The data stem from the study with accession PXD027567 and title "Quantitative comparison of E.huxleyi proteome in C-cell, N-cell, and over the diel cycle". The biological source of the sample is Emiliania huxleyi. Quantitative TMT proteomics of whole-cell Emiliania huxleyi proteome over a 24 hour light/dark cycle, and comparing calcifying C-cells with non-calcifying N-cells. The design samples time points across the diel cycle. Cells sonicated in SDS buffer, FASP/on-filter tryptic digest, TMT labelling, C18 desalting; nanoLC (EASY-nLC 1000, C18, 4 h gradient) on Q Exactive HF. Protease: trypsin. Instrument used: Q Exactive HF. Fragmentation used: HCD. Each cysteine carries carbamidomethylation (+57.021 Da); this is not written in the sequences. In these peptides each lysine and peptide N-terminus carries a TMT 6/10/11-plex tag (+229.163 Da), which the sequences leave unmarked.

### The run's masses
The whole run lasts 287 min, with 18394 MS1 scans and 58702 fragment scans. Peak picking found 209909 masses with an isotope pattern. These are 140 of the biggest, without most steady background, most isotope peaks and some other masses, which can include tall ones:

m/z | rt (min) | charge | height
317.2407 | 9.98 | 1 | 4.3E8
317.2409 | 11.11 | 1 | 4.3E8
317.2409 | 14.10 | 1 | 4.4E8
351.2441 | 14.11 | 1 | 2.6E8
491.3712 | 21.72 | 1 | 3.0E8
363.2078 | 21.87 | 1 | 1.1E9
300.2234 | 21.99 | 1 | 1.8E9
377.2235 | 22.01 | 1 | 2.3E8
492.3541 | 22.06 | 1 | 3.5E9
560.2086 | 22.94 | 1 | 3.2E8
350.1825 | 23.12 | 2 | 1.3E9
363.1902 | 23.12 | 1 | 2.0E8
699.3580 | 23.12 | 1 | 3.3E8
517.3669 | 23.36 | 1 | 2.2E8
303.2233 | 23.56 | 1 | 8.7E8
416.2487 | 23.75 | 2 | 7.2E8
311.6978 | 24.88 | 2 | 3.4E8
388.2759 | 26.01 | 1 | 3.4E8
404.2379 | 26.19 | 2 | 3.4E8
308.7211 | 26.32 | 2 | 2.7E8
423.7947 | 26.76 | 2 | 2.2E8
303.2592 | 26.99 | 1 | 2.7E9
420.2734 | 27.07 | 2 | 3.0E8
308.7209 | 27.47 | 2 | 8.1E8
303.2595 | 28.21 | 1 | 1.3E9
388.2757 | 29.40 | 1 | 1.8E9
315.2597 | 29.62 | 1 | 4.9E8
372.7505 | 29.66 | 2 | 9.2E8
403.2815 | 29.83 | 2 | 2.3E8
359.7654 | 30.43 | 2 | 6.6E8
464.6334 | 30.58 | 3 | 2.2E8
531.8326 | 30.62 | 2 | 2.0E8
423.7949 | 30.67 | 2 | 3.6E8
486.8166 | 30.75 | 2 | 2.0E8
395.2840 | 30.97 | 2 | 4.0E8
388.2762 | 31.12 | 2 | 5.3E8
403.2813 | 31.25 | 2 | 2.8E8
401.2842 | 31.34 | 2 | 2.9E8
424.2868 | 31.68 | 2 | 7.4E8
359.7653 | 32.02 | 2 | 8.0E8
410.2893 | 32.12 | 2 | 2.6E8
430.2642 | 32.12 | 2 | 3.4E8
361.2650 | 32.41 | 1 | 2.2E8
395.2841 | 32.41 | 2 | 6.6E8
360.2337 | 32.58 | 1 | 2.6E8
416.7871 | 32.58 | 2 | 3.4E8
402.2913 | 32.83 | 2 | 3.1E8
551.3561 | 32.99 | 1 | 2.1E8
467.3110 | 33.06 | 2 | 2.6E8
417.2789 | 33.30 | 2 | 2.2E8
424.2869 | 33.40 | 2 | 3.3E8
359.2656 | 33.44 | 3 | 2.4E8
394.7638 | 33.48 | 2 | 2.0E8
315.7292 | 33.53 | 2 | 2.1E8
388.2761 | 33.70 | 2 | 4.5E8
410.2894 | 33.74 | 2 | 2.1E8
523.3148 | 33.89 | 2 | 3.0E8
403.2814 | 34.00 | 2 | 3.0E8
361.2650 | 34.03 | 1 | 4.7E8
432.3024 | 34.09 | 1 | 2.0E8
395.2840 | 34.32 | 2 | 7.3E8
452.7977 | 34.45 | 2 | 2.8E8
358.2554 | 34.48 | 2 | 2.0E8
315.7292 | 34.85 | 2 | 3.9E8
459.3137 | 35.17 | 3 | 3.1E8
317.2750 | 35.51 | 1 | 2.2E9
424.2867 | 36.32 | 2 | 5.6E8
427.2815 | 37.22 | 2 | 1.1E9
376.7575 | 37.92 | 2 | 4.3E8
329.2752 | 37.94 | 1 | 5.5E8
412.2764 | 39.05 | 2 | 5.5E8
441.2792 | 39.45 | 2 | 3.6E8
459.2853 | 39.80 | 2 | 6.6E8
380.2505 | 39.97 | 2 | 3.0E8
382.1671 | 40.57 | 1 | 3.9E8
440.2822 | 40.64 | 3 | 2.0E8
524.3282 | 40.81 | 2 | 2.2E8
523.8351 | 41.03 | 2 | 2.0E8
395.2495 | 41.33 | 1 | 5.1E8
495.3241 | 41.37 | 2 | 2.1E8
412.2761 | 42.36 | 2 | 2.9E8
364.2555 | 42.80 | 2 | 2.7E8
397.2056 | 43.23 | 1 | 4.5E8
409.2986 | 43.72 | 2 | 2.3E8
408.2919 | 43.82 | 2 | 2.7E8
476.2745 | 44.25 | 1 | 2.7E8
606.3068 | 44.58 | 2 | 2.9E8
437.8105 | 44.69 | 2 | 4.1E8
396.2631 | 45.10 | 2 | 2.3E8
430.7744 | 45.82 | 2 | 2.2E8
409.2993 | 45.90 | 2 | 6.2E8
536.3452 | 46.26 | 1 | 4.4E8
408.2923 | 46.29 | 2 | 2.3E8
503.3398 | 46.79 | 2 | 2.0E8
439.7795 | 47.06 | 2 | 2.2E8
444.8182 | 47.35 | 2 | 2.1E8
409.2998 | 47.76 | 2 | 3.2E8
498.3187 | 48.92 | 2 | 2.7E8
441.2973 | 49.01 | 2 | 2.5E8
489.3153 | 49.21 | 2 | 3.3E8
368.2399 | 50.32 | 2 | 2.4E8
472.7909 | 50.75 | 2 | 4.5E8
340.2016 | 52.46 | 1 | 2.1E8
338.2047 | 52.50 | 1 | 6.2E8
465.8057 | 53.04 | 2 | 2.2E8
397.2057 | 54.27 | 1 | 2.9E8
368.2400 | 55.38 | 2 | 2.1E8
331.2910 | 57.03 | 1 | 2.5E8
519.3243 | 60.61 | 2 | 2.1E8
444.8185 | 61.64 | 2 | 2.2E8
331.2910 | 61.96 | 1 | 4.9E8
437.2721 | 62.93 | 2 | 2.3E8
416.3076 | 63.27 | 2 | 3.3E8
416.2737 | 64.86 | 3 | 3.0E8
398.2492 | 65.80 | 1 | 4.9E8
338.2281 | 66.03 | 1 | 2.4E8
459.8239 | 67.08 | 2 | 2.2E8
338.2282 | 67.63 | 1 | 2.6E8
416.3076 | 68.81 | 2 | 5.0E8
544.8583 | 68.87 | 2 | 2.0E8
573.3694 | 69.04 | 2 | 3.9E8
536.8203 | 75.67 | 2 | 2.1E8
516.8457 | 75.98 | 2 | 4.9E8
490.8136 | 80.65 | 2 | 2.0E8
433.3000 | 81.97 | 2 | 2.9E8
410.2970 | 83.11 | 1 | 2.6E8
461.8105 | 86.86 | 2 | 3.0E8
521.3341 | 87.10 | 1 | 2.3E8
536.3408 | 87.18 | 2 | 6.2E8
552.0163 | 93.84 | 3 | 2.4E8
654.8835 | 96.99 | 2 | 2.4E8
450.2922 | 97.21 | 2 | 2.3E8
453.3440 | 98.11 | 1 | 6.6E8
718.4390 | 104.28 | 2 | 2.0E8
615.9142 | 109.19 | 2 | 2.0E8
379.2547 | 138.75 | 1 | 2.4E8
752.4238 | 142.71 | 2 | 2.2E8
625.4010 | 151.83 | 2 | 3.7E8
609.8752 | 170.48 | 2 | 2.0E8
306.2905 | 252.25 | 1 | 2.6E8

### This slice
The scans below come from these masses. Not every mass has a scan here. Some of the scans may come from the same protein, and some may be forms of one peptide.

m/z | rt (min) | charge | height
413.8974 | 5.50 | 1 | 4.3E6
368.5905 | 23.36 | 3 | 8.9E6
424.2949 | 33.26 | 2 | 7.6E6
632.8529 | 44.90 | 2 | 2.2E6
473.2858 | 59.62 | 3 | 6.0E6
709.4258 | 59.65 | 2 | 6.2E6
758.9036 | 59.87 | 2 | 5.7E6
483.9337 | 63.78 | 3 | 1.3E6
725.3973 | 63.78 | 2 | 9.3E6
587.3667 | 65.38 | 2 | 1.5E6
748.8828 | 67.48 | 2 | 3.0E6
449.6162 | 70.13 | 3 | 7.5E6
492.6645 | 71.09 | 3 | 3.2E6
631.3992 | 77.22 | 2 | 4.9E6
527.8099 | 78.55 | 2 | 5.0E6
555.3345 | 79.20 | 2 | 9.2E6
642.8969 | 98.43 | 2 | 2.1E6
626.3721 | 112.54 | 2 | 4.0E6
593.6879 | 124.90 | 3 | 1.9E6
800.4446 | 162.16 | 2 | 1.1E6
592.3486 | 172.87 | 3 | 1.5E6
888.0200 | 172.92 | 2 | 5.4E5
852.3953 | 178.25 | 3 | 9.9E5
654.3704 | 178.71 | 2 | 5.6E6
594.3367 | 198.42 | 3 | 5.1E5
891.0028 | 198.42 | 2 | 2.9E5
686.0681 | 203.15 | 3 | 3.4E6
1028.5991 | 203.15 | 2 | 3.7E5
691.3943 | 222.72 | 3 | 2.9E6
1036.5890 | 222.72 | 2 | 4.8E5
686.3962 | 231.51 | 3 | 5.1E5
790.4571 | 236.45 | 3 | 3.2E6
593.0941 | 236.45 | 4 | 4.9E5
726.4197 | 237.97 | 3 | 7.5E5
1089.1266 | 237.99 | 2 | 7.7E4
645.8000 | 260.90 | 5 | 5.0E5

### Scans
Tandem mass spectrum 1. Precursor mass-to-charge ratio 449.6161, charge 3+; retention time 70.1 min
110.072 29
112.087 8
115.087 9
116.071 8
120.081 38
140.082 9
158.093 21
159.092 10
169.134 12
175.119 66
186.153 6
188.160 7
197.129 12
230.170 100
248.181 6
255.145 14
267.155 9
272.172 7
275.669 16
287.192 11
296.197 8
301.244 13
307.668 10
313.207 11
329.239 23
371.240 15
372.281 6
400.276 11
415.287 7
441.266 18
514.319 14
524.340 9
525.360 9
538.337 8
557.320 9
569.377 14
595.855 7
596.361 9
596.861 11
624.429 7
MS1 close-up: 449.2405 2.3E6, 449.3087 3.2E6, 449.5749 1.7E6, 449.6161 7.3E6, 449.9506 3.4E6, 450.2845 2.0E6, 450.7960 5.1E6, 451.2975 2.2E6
Best hit: GINFGKPR
Assignment confidence: high
Lower-ranked matches: -
From: Ribosomal protein L15 (EHUX00137_LOCUS41662, A0A7S3TQQ8)
Peaks accounted for: 112.087 Imm-R-NH3; 120.081 Imm-F; 158.093 y1-NH3; 175.119 y1; 230.170 intact tag; 255.145 y2-NH3; 272.172 y2; 287.192 b1; 372.281 a2; 400.276 b2; 514.319 b3; 538.337 b6 2+

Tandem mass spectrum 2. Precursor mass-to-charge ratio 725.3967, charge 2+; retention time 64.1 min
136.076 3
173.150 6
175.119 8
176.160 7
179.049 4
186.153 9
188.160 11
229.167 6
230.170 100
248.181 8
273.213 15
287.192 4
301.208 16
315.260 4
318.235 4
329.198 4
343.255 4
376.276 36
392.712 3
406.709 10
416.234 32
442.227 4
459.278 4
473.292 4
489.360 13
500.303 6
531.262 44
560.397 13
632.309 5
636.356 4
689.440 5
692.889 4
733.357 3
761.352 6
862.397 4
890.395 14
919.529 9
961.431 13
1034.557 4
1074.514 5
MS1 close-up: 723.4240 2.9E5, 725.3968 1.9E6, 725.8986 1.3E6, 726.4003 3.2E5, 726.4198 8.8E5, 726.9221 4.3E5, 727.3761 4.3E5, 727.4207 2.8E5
Best hit: ADDTEEALK
Assignment confidence: high
Lower-ranked matches: -
From: Adenylate kinase active site lid domain-containing protein (EHUX00137_LOCUS35088, A0A7S3TA83)
Peaks accounted for: 230.170 intact tag; 273.213 a1; 301.208 b1; 376.276 y1; 416.234 b2; 489.360 y2; 531.262 b3; 560.397 y3; 632.309 b4; 689.440 y4; 733.357 a5; 761.352 b5; 862.397 a6; 890.395 b6; 919.529 y6; 961.431 b7; 1034.557 y7; 1074.514 b8

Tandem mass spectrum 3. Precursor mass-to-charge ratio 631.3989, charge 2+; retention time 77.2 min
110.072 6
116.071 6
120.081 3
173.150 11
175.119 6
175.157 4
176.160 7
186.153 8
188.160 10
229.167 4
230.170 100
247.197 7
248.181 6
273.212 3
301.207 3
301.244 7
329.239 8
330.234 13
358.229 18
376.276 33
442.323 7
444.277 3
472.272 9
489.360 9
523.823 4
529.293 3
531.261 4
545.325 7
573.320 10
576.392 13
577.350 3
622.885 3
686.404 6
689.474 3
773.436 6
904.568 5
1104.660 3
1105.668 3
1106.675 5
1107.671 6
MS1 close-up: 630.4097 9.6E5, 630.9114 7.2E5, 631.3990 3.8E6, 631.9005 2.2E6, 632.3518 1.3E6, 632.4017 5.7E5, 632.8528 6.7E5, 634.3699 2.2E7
Best hit: QNTLSLK
Assignment confidence: high
Lower-ranked matches: -
From: Ribosomal protein L15 (EHUX00137_LOCUS41662, A0A7S3TQQ8)
Peaks accounted for: 230.170 intact tag; 330.234 a1; 358.229 b1; 376.276 y1; 444.277 a2; 472.272 b2; 489.360 y2; 545.325 a3; 573.320 b3; 576.392 y3; 622.885 precursor-NH3 2+; 686.404 b4; 689.474 y4; 773.436 b5; 904.568 y6

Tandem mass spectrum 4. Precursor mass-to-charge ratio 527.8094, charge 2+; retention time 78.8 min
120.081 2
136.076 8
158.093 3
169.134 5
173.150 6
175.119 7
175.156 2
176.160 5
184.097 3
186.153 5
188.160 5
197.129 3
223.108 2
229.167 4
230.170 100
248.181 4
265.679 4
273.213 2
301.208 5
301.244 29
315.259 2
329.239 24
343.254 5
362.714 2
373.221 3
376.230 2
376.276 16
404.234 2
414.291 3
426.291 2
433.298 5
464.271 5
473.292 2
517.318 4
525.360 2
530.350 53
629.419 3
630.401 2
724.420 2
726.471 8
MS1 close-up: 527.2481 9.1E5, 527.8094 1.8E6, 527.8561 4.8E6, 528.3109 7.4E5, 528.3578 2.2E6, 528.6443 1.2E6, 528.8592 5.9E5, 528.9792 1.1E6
Best hit: SSLLSYR
Assignment confidence: low
Lower-ranked matches: -
From: PSI-F (EHUX00137_LOCUS5084, A0A7S3W0Y1), if the peptide is right
Peaks accounted for: 136.076 Imm-Y; 158.093 y1-NH3; 175.119 y1; 230.170 intact tag; 404.234 b2; 517.318 b3; 630.401 b4

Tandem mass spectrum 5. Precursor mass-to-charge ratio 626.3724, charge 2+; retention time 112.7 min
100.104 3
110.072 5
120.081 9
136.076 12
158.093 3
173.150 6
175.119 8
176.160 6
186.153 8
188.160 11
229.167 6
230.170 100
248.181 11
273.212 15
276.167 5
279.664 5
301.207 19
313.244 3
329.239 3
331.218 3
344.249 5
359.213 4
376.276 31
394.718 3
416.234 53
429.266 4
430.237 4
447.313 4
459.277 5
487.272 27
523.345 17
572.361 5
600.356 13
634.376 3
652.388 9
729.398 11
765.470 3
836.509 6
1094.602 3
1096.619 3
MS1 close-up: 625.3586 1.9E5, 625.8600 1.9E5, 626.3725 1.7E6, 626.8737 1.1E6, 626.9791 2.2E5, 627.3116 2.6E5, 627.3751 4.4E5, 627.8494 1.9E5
Best hit: ADAIEFK
Assignment confidence: high
Lower-ranked matches: -
From: PSI-F (EHUX00137_LOCUS5084, A0A7S3W0Y1)
Peaks accounted for: 120.081 Imm-F; 230.170 intact tag; 273.212 a1; 301.207 b1; 376.276 y1; 416.234 b2; 459.277 a3; 487.272 b3; 523.345 y2; 572.361 a4; 600.356 b4; 634.376 y3-H2O; 652.388 y3; 729.398 b5; 765.470 y4; 836.509 y5

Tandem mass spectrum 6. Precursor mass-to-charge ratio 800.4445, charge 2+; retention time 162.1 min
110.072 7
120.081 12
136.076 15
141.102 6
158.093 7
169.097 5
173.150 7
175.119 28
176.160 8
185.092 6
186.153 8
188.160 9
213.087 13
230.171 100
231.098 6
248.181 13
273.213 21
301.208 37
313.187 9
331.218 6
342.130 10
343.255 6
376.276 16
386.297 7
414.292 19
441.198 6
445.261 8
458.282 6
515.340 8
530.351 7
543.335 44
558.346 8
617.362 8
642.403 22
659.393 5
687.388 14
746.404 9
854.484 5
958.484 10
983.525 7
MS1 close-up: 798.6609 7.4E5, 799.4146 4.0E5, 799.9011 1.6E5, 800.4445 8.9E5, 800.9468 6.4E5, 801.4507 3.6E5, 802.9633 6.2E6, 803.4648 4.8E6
Best hit: ALEVPDEVLTER
Assignment confidence: high
Lower-ranked matches: -
From: Adenylate kinase active site lid domain-containing protein (EHUX00137_LOCUS35088, A0A7S3TA83)
Peaks accounted for: 158.093 y1-NH3; 175.119 y1; 185.092 PD-CO internal; 213.087 PD internal; 230.171 intact tag; 231.098 TE internal; 273.213 a1; 301.208 b1; 342.130 PDE internal; 386.297 a2; 414.292 b2; 441.198 EVPD internal; 515.340 a3; 543.335 b3; 617.362 y5; 642.403 b4; 746.404 y6; 854.484 b6; 958.484 y8; 983.525 b7

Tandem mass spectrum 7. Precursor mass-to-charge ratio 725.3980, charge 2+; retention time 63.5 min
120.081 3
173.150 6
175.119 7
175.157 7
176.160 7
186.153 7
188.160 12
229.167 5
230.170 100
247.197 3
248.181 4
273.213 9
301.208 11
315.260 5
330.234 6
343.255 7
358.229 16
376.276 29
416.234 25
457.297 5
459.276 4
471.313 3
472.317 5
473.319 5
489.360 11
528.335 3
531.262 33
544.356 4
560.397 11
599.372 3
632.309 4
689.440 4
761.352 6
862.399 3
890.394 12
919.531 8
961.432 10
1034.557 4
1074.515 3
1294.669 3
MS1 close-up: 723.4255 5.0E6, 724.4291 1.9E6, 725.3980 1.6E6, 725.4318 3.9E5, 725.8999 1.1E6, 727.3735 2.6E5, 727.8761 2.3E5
The same precursor as scan 2. Recurring here: that scan's b7, b8, y1, y2, y3, y4, y6 and y7.
Best hit: ADDTEEALK
Assignment confidence: high
Lower-ranked matches: -
From: Adenylate kinase active site lid domain-containing protein (EHUX00137_LOCUS35088, A0A7S3TA83)
Peaks accounted for: 230.170 intact tag; 273.213 a1; 301.208 b1; 376.276 y1; 416.234 b2; 489.360 y2; 531.262 b3; 560.397 y3; 632.309 b4; 689.440 y4; 761.352 b5; 862.399 a6; 890.394 b6; 919.531 y6; 961.432 b7; 1034.557 y7; 1074.515 b8

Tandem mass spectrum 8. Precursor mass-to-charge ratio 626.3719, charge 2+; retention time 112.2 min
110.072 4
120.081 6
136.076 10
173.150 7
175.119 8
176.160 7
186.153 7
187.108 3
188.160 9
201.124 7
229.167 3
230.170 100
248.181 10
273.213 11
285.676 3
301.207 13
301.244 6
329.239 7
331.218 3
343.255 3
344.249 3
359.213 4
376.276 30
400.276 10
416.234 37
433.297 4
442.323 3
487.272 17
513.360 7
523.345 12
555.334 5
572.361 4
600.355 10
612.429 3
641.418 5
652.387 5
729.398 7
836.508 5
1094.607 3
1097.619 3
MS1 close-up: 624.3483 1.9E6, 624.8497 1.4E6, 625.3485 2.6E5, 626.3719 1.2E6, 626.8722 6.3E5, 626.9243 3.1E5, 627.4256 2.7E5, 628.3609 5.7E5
Same precursor as scan 5. Recurring here: that scan's b2, b3, b4, b5, y1, y2, y3 and y5.
Best hit: ADAIEFK
Assignment confidence: high
Lower-ranked matches: -
From: PSI-F (EHUX00137_LOCUS5084, A0A7S3W0Y1)
Peaks accounted for: 120.081 Imm-F; 230.170 intact tag; 273.213 a1; 301.207 b1; 376.276 y1; 416.234 b2; 487.272 b3; 523.345 y2; 572.361 a4; 600.355 b4; 652.387 y3; 729.398 b5; 836.508 y5

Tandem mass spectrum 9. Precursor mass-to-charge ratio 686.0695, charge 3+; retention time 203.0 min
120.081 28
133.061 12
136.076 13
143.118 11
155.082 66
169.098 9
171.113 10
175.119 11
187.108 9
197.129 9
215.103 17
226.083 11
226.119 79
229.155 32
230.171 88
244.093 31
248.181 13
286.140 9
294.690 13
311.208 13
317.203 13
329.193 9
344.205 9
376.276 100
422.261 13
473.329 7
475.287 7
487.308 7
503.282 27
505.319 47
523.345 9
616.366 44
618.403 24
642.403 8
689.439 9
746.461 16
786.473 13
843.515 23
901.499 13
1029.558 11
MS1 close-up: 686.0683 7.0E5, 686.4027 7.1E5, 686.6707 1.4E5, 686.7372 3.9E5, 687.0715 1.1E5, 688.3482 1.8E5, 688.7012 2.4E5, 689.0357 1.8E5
Best hit: SWIAVDQLAPGALEK
Assignment confidence: high
Lower-ranked matches: -
From: PSI-F (EHUX00137_LOCUS5084, A0A7S3W0Y1)
Peaks accounted for: 143.118 AV-CO internal; 155.082 PG internal; 169.098 AP internal; 171.113 AV internal; 187.108 VD-CO internal; 215.103 VD internal; 226.119 APG internal; 230.171 intact tag; 244.093 DQ internal; 286.140 AVD internal; 317.203 b1; 376.276 y1; 422.261 y6 2+; 475.287 a2; 487.308 y2-H2O; 503.282 b2; 505.319 y2; 616.366 b3; 618.403 y3; 689.439 y4; 746.461 y5; 786.473 b5; 843.515 y6; 901.499 b6; 1029.558 b7

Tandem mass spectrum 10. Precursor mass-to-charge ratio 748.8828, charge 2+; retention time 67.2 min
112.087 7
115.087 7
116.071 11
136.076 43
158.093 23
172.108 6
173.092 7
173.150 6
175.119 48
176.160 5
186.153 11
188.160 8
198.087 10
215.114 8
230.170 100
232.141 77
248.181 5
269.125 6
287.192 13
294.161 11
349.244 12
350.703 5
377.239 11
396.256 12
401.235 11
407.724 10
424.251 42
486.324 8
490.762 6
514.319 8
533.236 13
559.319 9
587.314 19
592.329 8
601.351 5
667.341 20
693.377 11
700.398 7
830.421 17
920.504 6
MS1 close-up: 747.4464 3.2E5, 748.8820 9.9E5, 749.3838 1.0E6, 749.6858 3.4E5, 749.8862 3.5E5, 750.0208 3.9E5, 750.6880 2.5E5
Best hit: GGGISNDYSLER
Assignment confidence: high
Lower-ranked matches: -
From: PSI-F (EHUX00137_LOCUS5084, A0A7S3W0Y1)
Peaks accounted for: 112.087 Imm-R-NH3; 136.076 Imm-Y; 158.093 y1-NH3; 175.119 y1; 230.170 intact tag; 287.192 b1; 401.235 b3; 486.324 a4; 514.319 b4; 601.351 b5; 667.341 y5; 830.421 b7

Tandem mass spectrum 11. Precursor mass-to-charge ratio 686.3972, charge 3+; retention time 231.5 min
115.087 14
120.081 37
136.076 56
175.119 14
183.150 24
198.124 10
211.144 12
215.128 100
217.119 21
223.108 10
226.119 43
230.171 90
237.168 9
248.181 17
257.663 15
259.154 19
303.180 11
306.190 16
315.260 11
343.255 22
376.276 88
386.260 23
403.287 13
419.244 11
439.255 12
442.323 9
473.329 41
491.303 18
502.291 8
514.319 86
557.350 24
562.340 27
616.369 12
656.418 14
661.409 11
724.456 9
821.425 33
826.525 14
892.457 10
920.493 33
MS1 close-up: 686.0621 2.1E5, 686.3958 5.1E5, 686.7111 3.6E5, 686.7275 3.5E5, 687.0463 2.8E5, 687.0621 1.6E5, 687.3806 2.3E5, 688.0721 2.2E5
Best hit: IVDVLGIPQLSTGDMLR isolated at M+1
Assignment confidence: fairly high
Lower-ranked matches: -
From: Adenylate kinase active site lid domain-containing protein (EHUX00137_LOCUS35088, A0A7S3TA83)
Peaks accounted for: 175.119 y1; 230.171 intact tag; 315.260 a1; 343.255 b1; 419.244 y3; 442.323 b2; 557.350 b3; 656.418 b4; 826.525 b6; 892.457 y8

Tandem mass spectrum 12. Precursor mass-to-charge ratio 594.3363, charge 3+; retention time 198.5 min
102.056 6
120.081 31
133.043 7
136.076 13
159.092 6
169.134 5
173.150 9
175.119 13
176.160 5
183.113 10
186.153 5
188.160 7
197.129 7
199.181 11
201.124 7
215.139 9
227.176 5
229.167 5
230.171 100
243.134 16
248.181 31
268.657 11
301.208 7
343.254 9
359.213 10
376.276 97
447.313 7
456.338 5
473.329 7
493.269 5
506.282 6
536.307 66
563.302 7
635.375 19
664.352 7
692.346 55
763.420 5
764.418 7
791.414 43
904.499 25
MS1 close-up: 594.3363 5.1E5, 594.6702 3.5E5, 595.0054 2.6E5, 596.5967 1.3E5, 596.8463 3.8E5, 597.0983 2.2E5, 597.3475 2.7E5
Best hit: EFGEVLLEVCK
Assignment confidence: high
Lower-ranked matches: -
From: Uncharacterized protein (EHUX00137_LOCUS34019, A0A7S3WT45)
Peaks accounted for: 102.056 Imm-E; 120.081 Imm-F; 133.043 Imm-C(cam); 199.181 LL-CO internal; 215.139 LE-CO internal; 227.176 LL internal; 230.171 intact tag; 243.134 LE internal; 268.657 y2 2+; 359.213 b1; 376.276 y1; 506.282 b2; 536.307 y2; 563.302 b3; 635.375 y3; 664.352 a4; 692.346 b4; 763.420 a5; 764.418 y4; 791.414 b5; 904.499 b6

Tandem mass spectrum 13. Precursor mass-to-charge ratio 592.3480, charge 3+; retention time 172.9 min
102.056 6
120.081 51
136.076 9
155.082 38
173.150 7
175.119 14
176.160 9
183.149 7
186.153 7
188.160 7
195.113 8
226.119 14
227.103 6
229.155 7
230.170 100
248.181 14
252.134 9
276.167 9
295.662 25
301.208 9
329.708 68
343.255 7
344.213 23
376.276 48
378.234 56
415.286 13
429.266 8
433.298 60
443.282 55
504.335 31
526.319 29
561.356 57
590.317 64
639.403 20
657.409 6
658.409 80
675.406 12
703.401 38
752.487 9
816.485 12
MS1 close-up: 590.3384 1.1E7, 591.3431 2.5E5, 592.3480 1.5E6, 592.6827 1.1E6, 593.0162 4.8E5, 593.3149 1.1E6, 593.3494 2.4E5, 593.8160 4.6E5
Best hit: NVM(+15.99)ILFGPPGAGK
Assignment confidence: high
Lower-ranked matches: -
From: Adenylate kinase active site lid domain-containing protein (EHUX00137_LOCUS35088, A0A7S3TA83)
Peaks accounted for: 120.081 Imm-F; 155.082 GP internal; 195.113 PP internal; 226.119 PGA internal; 230.170 intact tag; 252.134 GPP internal; 329.708 y5 2+; 344.213 b1; 376.276 y1; 378.234 y6 2+; 415.286 a2; 433.298 y2; 443.282 b2; 504.335 y3; 526.319 b3-CH4SO; 561.356 y4; 590.317 b3; 639.403 b4-CH4SO; 658.409 y5; 675.406 a4; 703.401 b4; 752.487 b5-CH4SO; 816.485 b5

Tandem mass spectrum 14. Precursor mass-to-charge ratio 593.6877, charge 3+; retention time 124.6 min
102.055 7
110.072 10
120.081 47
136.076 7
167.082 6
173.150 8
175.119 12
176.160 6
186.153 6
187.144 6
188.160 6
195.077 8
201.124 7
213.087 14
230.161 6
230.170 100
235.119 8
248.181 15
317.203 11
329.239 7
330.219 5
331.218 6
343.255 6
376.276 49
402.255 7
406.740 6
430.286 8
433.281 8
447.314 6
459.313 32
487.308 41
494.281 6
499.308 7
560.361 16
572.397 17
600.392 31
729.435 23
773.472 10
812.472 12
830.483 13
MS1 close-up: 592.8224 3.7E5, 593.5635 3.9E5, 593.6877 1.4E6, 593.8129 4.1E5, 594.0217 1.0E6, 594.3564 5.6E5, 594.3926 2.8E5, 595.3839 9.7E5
Best hit: no confident match

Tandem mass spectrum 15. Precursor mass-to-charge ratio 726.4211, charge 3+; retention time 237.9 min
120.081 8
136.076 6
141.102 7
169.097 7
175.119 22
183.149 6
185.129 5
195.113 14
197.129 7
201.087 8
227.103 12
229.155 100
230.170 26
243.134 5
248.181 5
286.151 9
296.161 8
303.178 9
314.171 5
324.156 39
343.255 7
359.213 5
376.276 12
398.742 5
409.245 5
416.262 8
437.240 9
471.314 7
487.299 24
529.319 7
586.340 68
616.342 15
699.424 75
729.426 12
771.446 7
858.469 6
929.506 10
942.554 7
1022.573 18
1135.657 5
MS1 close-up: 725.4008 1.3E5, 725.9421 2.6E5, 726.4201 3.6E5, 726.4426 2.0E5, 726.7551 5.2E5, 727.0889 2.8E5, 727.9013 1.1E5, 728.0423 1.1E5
Best hit: LQDLPPELIAEIEAIQR
Assignment confidence: high
Lower-ranked matches: -
From: Lon N-terminal domain-containing protein (EHUX00137_LOCUS27652, A0A7S3WMM2)
Peaks accounted for: 175.119 y1; 185.129 IA internal; 195.113 PP internal; 201.087 AE internal; 227.103 PE internal; 230.170 intact tag; 243.134 EL internal; 286.151 y2-NH3; 296.161 IAE-H2O internal; 303.178 y2; 314.171 IAE internal; 324.156 PPE internal; 343.255 b1; 416.262 y3; 437.240 LPPE internal; 471.314 b2; 487.299 y4; 586.340 b3; 616.342 y5; 699.424 b4; 729.426 y6; 858.469 y7; 929.506 y8; 1022.573 b7; 1135.657 b8

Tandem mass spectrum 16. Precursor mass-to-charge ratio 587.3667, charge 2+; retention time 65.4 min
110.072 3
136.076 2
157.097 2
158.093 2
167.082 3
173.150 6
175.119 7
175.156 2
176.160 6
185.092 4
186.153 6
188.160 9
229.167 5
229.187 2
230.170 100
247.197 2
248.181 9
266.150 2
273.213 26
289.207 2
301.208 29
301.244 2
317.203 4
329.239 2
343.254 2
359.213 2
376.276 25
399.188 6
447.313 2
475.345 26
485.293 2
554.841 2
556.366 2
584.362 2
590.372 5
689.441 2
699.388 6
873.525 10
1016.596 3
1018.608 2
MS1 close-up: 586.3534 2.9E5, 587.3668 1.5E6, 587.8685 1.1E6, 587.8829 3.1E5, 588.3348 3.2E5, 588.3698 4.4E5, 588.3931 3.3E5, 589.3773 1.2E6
Best hit: APSVDVK
Assignment confidence: high
Lower-ranked matches: -
From: Uncharacterized protein (EHUX00137_LOCUS34019, A0A7S3WT45)
Peaks accounted for: 230.170 intact tag; 273.213 a1; 301.208 b1; 376.276 y1; 399.188 PSVD internal; 475.345 y2; 485.293 b3; 556.366 a4; 584.362 b4; 590.372 y3; 689.441 y4; 699.388 b5; 873.525 y6

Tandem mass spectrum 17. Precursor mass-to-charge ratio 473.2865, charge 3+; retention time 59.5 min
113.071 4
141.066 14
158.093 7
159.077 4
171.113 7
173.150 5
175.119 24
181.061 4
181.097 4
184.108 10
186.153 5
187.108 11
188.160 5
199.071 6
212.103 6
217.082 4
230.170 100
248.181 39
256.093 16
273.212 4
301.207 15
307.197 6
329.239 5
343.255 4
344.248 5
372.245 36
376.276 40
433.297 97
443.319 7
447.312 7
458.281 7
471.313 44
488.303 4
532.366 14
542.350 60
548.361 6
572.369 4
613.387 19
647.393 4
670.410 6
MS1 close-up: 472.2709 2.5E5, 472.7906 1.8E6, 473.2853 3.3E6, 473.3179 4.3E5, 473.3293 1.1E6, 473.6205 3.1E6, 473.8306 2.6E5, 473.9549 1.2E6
Best hit: AAVAAGTDVGK
Assignment confidence: high
Lower-ranked matches: -
From: Adenylate kinase active site lid domain-containing protein (EHUX00137_LOCUS35088, A0A7S3TA83)
Peaks accounted for: 141.066 GT-H2O internal; 159.077 GT internal; 171.113 AV internal; 199.071 TD-H2O internal; 217.082 TD internal; 230.170 intact tag; 273.212 a1; 301.207 b1; 344.248 a2; 372.245 b2; 376.276 y1; 433.297 y2; 443.319 a3; 471.313 b3; 532.366 y3; 542.350 b4; 613.387 b5; 647.393 y4; 670.410 b6

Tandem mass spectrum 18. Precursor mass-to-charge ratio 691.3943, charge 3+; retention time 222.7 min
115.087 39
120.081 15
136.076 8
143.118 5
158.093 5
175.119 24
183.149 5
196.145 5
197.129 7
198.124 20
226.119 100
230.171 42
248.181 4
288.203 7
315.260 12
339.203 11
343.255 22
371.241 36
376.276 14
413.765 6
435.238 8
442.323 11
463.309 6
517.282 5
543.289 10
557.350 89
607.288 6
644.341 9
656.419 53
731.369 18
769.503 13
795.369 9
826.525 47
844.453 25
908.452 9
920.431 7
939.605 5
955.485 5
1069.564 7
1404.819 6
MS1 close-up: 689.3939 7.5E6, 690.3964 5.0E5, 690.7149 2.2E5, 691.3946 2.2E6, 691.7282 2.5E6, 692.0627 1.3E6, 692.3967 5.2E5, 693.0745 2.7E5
Best hit: IVDVLGIPQLSTGDM(+15.99)LR
Assignment confidence: high
Lower-ranked matches: -
From: Adenylate kinase active site lid domain-containing protein (EHUX00137_LOCUS35088, A0A7S3TA83)
Peaks accounted for: 158.093 y1-NH3; 175.119 y1; 198.124 PQ-CO internal; 226.119 PQ internal; 230.171 intact tag; 288.203 y2; 315.260 a1; 339.203 IPQ internal; 343.255 b1; 371.241 y3-CH4SO; 435.238 y3; 442.323 b2; 543.289 y5-CH4SO; 557.350 b3; 607.288 y5; 644.341 y6-CH4SO; 656.419 b4; 731.369 y7-CH4SO; 769.503 b5; 795.369 y7; 826.525 b6; 844.453 y8-CH4SO; 908.452 y8; 939.605 b7; 1069.564 y10-CH4SO

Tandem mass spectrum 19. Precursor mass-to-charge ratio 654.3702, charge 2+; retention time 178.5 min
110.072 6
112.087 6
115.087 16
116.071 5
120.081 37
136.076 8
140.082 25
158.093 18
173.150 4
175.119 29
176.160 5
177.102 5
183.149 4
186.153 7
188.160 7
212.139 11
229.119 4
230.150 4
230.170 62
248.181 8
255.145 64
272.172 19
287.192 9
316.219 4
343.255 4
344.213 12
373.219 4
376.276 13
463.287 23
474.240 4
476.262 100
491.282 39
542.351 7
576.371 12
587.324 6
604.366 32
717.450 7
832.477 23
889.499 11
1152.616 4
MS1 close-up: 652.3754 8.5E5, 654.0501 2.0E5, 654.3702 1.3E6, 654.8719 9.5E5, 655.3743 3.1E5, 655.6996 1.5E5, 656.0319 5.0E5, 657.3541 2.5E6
Best hit: GGFILDGFPR
Assignment confidence: high
Lower-ranked matches: -
From: Adenylate kinase active site lid domain-containing protein (EHUX00137_LOCUS35088, A0A7S3TA83)
Peaks accounted for: 112.087 Imm-R-NH3; 120.081 Imm-F; 158.093 y1-NH3; 175.119 y1; 229.119 LD internal; 230.170 intact tag; 255.145 y2-NH3; 272.172 y2; 287.192 b1; 316.219 a2; 344.213 b2; 463.287 a3; 476.262 y4; 491.282 b3; 576.371 a4; 604.366 b4; 717.450 b5; 832.477 b6; 889.499 b7

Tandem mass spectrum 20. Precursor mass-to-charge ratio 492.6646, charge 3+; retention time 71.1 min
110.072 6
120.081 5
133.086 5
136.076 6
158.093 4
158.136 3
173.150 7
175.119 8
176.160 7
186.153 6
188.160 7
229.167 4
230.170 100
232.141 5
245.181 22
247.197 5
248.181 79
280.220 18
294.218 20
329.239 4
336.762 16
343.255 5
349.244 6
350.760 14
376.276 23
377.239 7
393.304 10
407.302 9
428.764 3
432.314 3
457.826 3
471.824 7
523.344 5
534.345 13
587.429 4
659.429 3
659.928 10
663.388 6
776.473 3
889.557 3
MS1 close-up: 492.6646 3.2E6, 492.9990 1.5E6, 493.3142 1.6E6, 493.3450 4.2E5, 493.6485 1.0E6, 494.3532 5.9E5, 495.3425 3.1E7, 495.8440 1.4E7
Best hit: KLLEGTK
Assignment confidence: high
Lower-ranked matches: -
From: CSD domain-containing protein (EMIHUDRAFT_436571, R1C2I7)
Peaks accounted for: 230.170 intact tag; 294.218 b1 2+; 350.760 b2 2+; 376.276 y1; 407.302 b3 2+; 471.824 b4 2+; 534.345 y3; 587.429 b1; 663.388 y4; 776.473 y5; 889.557 y6

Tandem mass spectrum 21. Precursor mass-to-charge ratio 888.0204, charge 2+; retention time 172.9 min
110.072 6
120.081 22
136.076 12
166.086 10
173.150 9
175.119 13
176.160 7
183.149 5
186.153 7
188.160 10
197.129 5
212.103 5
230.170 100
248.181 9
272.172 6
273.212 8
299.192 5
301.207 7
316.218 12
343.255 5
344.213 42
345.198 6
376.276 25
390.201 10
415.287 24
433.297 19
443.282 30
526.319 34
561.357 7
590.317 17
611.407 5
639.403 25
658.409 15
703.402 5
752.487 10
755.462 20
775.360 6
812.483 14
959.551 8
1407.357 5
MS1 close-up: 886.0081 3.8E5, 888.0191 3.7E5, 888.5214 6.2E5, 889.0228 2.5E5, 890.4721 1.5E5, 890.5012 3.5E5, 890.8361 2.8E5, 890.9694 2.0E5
Same neutral mass as scan 13, at another charge and at about the same time. Recurring here: that scan's b1, b2, b3, b4, y1, y2, y4 and y5.
Best hit: NVM(+15.99)ILFGPPGAGK
Assignment confidence: high
Lower-ranked matches: -
From: Adenylate kinase active site lid domain-containing protein (EHUX00137_LOCUS35088, A0A7S3TA83)
Peaks accounted for: 120.081 Imm-F; 230.170 intact tag; 316.218 a1; 344.213 b1; 376.276 y1; 415.287 a2; 433.297 y2; 443.282 b2; 526.319 b3-CH4SO; 561.357 y4; 590.317 b3; 639.403 b4-CH4SO; 658.409 y5; 703.402 b4; 752.487 b5-CH4SO; 755.462 y6; 812.483 y7; 959.551 y8

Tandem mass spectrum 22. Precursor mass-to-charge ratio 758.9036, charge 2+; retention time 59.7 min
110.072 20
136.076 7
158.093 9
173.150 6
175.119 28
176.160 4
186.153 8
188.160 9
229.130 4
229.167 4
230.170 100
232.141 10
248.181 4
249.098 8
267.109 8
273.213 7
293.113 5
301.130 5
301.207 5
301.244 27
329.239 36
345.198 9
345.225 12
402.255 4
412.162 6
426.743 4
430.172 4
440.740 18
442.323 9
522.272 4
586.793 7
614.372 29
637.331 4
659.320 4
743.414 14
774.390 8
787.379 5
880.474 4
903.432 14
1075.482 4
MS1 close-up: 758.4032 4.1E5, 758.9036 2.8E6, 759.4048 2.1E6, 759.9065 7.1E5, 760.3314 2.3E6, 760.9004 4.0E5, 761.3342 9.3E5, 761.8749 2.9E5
Best hit: DANEAGVVAVEGR isolated at M+1
Assignment confidence: medium
Lower-ranked matches: -
From: PSI-F (EHUX00137_LOCUS5084, A0A7S3W0Y1), if the peptide is right
Peaks accounted for: 158.093 y1-NH3; 175.119 y1; 230.170 intact tag; 232.141 y2; 345.198 b1; 659.320 b4; 787.379 b6

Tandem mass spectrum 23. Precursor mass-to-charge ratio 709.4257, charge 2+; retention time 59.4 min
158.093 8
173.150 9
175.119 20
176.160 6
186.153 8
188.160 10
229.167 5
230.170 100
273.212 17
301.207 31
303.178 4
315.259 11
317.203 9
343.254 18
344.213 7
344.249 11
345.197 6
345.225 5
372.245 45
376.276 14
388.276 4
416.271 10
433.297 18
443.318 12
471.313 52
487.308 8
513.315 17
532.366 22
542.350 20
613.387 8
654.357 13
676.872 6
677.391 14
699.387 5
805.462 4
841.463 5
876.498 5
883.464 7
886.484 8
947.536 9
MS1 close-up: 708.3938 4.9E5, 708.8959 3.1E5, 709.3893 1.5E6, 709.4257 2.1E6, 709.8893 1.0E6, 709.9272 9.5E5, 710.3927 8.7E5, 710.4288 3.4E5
Same neutral mass as scan 17, in a different charge state and at about the same time. The peaks in common include that scan's b1, b2, b3, b4, b5, y1, y2 and y3.
Best hit: AAVAAGTDVGK
Assignment confidence: high
Lower-ranked matches: -
From: Adenylate kinase active site lid domain-containing protein (EHUX00137_LOCUS35088, A0A7S3TA83)
Peaks accounted for: 230.170 intact tag; 273.212 a1; 301.207 b1; 344.249 a2; 372.245 b2; 376.276 y1; 416.271 y2-NH3; 433.297 y2; 443.318 a3; 471.313 b3; 532.366 y3; 542.350 b4; 613.387 b5; 805.462 y6; 876.498 y7; 886.484 b8; 947.536 y8

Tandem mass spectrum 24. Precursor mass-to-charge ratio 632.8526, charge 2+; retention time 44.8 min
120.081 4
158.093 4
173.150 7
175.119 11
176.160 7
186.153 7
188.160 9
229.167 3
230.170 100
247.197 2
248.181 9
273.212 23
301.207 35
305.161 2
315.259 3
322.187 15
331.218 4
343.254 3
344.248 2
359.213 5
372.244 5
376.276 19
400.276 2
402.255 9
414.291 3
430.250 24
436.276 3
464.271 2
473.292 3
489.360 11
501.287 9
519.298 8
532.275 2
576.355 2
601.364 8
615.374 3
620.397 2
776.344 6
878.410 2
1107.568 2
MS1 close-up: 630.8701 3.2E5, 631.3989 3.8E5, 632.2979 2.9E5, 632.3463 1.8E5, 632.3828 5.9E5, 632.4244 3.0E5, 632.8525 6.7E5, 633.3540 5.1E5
Best hit: AACEDLK
Assignment confidence: medium
Lower-ranked matches: -
From: PSI-F (EHUX00137_LOCUS5084, A0A7S3W0Y1), if the peptide is right
Peaks accounted for: 230.170 intact tag; 273.212 a1; 301.207 b1; 344.248 a2; 372.244 b2; 376.276 y1; 489.360 y2; 532.275 b3; 776.344 b5

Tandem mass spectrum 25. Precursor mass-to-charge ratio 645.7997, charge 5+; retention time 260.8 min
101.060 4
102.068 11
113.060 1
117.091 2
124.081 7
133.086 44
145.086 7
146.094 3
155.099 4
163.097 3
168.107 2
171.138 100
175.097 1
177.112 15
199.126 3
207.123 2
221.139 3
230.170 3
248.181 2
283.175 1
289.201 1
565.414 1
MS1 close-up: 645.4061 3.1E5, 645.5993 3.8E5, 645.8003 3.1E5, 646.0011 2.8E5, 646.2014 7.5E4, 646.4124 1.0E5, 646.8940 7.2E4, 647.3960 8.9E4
Best hit: not identified

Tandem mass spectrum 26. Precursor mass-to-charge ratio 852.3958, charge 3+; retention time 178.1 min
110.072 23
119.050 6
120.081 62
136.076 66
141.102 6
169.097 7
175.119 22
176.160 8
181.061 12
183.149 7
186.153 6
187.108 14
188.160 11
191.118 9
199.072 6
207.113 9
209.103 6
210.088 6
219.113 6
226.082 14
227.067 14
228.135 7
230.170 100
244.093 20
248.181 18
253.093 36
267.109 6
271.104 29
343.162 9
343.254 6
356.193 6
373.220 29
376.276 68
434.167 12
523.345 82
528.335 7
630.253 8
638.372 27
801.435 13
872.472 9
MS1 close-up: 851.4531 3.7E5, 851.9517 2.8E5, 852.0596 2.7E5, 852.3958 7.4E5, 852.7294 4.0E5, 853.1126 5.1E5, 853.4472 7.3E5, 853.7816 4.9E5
Best hit: none found

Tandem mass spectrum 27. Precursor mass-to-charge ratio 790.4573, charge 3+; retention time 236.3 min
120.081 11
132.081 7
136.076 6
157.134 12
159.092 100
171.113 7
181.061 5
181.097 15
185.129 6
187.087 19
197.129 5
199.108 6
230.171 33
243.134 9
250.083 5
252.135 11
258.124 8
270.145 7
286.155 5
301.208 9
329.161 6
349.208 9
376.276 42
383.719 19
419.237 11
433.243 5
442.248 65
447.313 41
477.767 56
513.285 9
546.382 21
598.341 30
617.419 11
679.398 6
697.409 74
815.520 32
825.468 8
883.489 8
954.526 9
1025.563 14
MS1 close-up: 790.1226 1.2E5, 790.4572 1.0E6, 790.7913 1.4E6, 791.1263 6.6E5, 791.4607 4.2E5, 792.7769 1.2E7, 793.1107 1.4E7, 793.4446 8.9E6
Best hit: APAEVWAAIESSLPTAVAK
Assignment confidence: high
Lower-ranked matches: -
From: Adenylate kinase active site lid domain-containing protein (EHUX00137_LOCUS35088, A0A7S3TA83)
Peaks accounted for: 157.134 AI-CO internal; 159.092 Imm-W; 171.113 AV internal; 181.097 PT-H2O internal; 185.129 AI internal; 199.108 PT internal; 230.171 intact tag; 243.134 IE internal; 252.135 PTA-H2O internal; 258.124 WA internal; 270.145 PTA internal; 286.155 VW internal; 301.208 b1; 329.161 WAA internal; 376.276 y1; 442.248 WAAI internal; 447.313 y2; 546.382 y3; 598.341 b4; 617.419 y4; 679.398 b5-H2O; 697.409 b5; 815.520 y6; 883.489 b6; 954.526 b7; 1025.563 b8

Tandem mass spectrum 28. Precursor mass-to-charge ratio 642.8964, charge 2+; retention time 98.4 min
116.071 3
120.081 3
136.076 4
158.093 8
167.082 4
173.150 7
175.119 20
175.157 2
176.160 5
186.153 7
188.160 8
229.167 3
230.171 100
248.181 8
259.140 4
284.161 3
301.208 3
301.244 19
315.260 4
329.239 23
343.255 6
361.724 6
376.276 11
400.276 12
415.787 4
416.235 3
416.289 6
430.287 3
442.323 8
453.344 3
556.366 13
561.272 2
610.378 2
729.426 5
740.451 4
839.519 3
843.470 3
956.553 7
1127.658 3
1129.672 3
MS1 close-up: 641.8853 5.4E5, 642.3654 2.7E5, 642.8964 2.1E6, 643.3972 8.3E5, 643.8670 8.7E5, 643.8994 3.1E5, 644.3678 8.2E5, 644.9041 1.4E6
Best hit: VLNPSVVATR
Assignment confidence: high
Lower-ranked matches: -
From: Lon N-terminal domain-containing protein (EHUX00137_LOCUS27652, A0A7S3WMM2)
Peaks accounted for: 158.093 y1-NH3; 175.119 y1; 230.171 intact tag; 259.140 y2-NH3; 284.161 PSV internal; 301.244 a1; 329.239 b1; 442.323 b2; 556.366 b3; 729.426 y7; 740.451 b5; 839.519 b6; 843.470 y8; 956.553 y9

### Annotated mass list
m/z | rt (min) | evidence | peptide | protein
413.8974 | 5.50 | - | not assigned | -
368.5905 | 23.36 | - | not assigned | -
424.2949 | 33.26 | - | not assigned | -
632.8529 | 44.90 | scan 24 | AACEDLK (uncertain) | PSI-F (A0A7S3W0Y1), if the peptide is right
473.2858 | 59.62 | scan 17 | AAVAAGTDVGK | Adenylate kinase active site lid domain-containing protein (A0A7S3TA83)
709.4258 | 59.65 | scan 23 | AAVAAGTDVGK | Adenylate kinase active site lid domain-containing protein (A0A7S3TA83)
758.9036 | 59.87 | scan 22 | DANEAGVVAVEGR isolated at M+1 (uncertain) | PSI-F (A0A7S3W0Y1), if the peptide is right
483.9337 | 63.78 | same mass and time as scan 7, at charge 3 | ADDTEEALK | Adenylate kinase active site lid domain-containing protein (A0A7S3TA83)
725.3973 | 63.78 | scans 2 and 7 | ADDTEEALK | Adenylate kinase active site lid domain-containing protein (A0A7S3TA83)
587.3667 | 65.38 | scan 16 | APSVDVK | Uncharacterized protein (A0A7S3WT45)
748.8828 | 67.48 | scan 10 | GGGISNDYSLER | PSI-F (A0A7S3W0Y1)
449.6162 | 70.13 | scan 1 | GINFGKPR | Ribosomal protein L15 (A0A7S3TQQ8)
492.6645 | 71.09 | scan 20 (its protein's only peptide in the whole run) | KLLEGTK | CSD domain-containing protein (R1C2I7) (rests on one peptide)
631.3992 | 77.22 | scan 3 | QNTLSLK | Ribosomal protein L15 (A0A7S3TQQ8)
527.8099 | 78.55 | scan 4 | SSLLSYR (only a guess) | PSI-F (A0A7S3W0Y1), if the peptide is right
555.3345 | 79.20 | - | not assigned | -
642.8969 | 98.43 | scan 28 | VLNPSVVATR | Lon N-terminal domain-containing protein (A0A7S3WMM2)
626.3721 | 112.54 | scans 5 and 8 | ADAIEFK | PSI-F (A0A7S3W0Y1)
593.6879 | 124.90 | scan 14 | not assigned | -
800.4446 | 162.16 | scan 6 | ALEVPDEVLTER | Adenylate kinase active site lid domain-containing protein (A0A7S3TA83)
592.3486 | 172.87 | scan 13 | NVM(+15.99)ILFGPPGAGK | Adenylate kinase active site lid domain-containing protein (A0A7S3TA83)
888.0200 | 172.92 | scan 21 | NVM(+15.99)ILFGPPGAGK | Adenylate kinase active site lid domain-containing protein (A0A7S3TA83)
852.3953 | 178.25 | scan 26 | not assigned | -
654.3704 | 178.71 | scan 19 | GGFILDGFPR | Adenylate kinase active site lid domain-containing protein (A0A7S3TA83)
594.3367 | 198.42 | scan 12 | EFGEVLLEVCK | Uncharacterized protein (A0A7S3WT45)
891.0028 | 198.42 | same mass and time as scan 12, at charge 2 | EFGEVLLEVCK | Uncharacterized protein (A0A7S3WT45)
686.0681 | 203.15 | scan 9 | SWIAVDQLAPGALEK | PSI-F (A0A7S3W0Y1)
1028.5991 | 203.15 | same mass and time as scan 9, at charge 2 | SWIAVDQLAPGALEK | PSI-F (A0A7S3W0Y1)
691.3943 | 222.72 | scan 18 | IVDVLGIPQLSTGDM(+15.99)LR | Adenylate kinase active site lid domain-containing protein (A0A7S3TA83)
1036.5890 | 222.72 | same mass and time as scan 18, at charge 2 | IVDVLGIPQLSTGDM(+15.99)LR | Adenylate kinase active site lid domain-containing protein (A0A7S3TA83)
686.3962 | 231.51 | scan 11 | IVDVLGIPQLSTGDMLR isolated at M+1 | Adenylate kinase active site lid domain-containing protein (A0A7S3TA83)
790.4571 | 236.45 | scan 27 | APAEVWAAIESSLPTAVAK | Adenylate kinase active site lid domain-containing protein (A0A7S3TA83)
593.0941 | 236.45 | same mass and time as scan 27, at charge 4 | APAEVWAAIESSLPTAVAK | Adenylate kinase active site lid domain-containing protein (A0A7S3TA83)
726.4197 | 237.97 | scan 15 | LQDLPPELIAEIEAIQR | Lon N-terminal domain-containing protein (A0A7S3WMM2)
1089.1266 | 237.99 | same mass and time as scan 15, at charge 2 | LQDLPPELIAEIEAIQR | Lon N-terminal domain-containing protein (A0A7S3WMM2)
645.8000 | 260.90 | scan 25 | not assigned | -

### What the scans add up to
- Scans 1 and 3: 2 peptides of Ribosomal protein L15 (EHUX00137_LOCUS41662, A0A7S3TQQ8). These scans cover residues 88-95 and 205-211 of its 214 residues.
- Scans 2, 6, 7, 11, 13, 17, 18, 19, 21, 23 and 27: 7 peptides of Adenylate kinase active site lid domain-containing protein (EHUX00137_LOCUS35088, A0A7S3TA83). These scans cover residues 81-93, 100-127, 159-168, 192-203, 251-259 and 290-308 of its 308 residues.
- Scans 5, 8, 9 and 10: 3 peptides of PSI-F (EHUX00137_LOCUS5084, A0A7S3W0Y1). These scans cover residues 105-119, 166-172 and 244-255 of its 286 residues. Scans 4, 22 and 24 may belong here too.
- Scans 12 and 16: 2 peptides of Uncharacterized protein (EHUX00137_LOCUS34019, A0A7S3WT45). These scans cover residues 65-82 of its 164 residues.
- Scans 15 and 28: 2 peptides of Lon N-terminal domain-containing protein (EHUX00137_LOCUS27652, A0A7S3WMM2). These scans cover residues 209-218 and 344-360 of its 433 residues.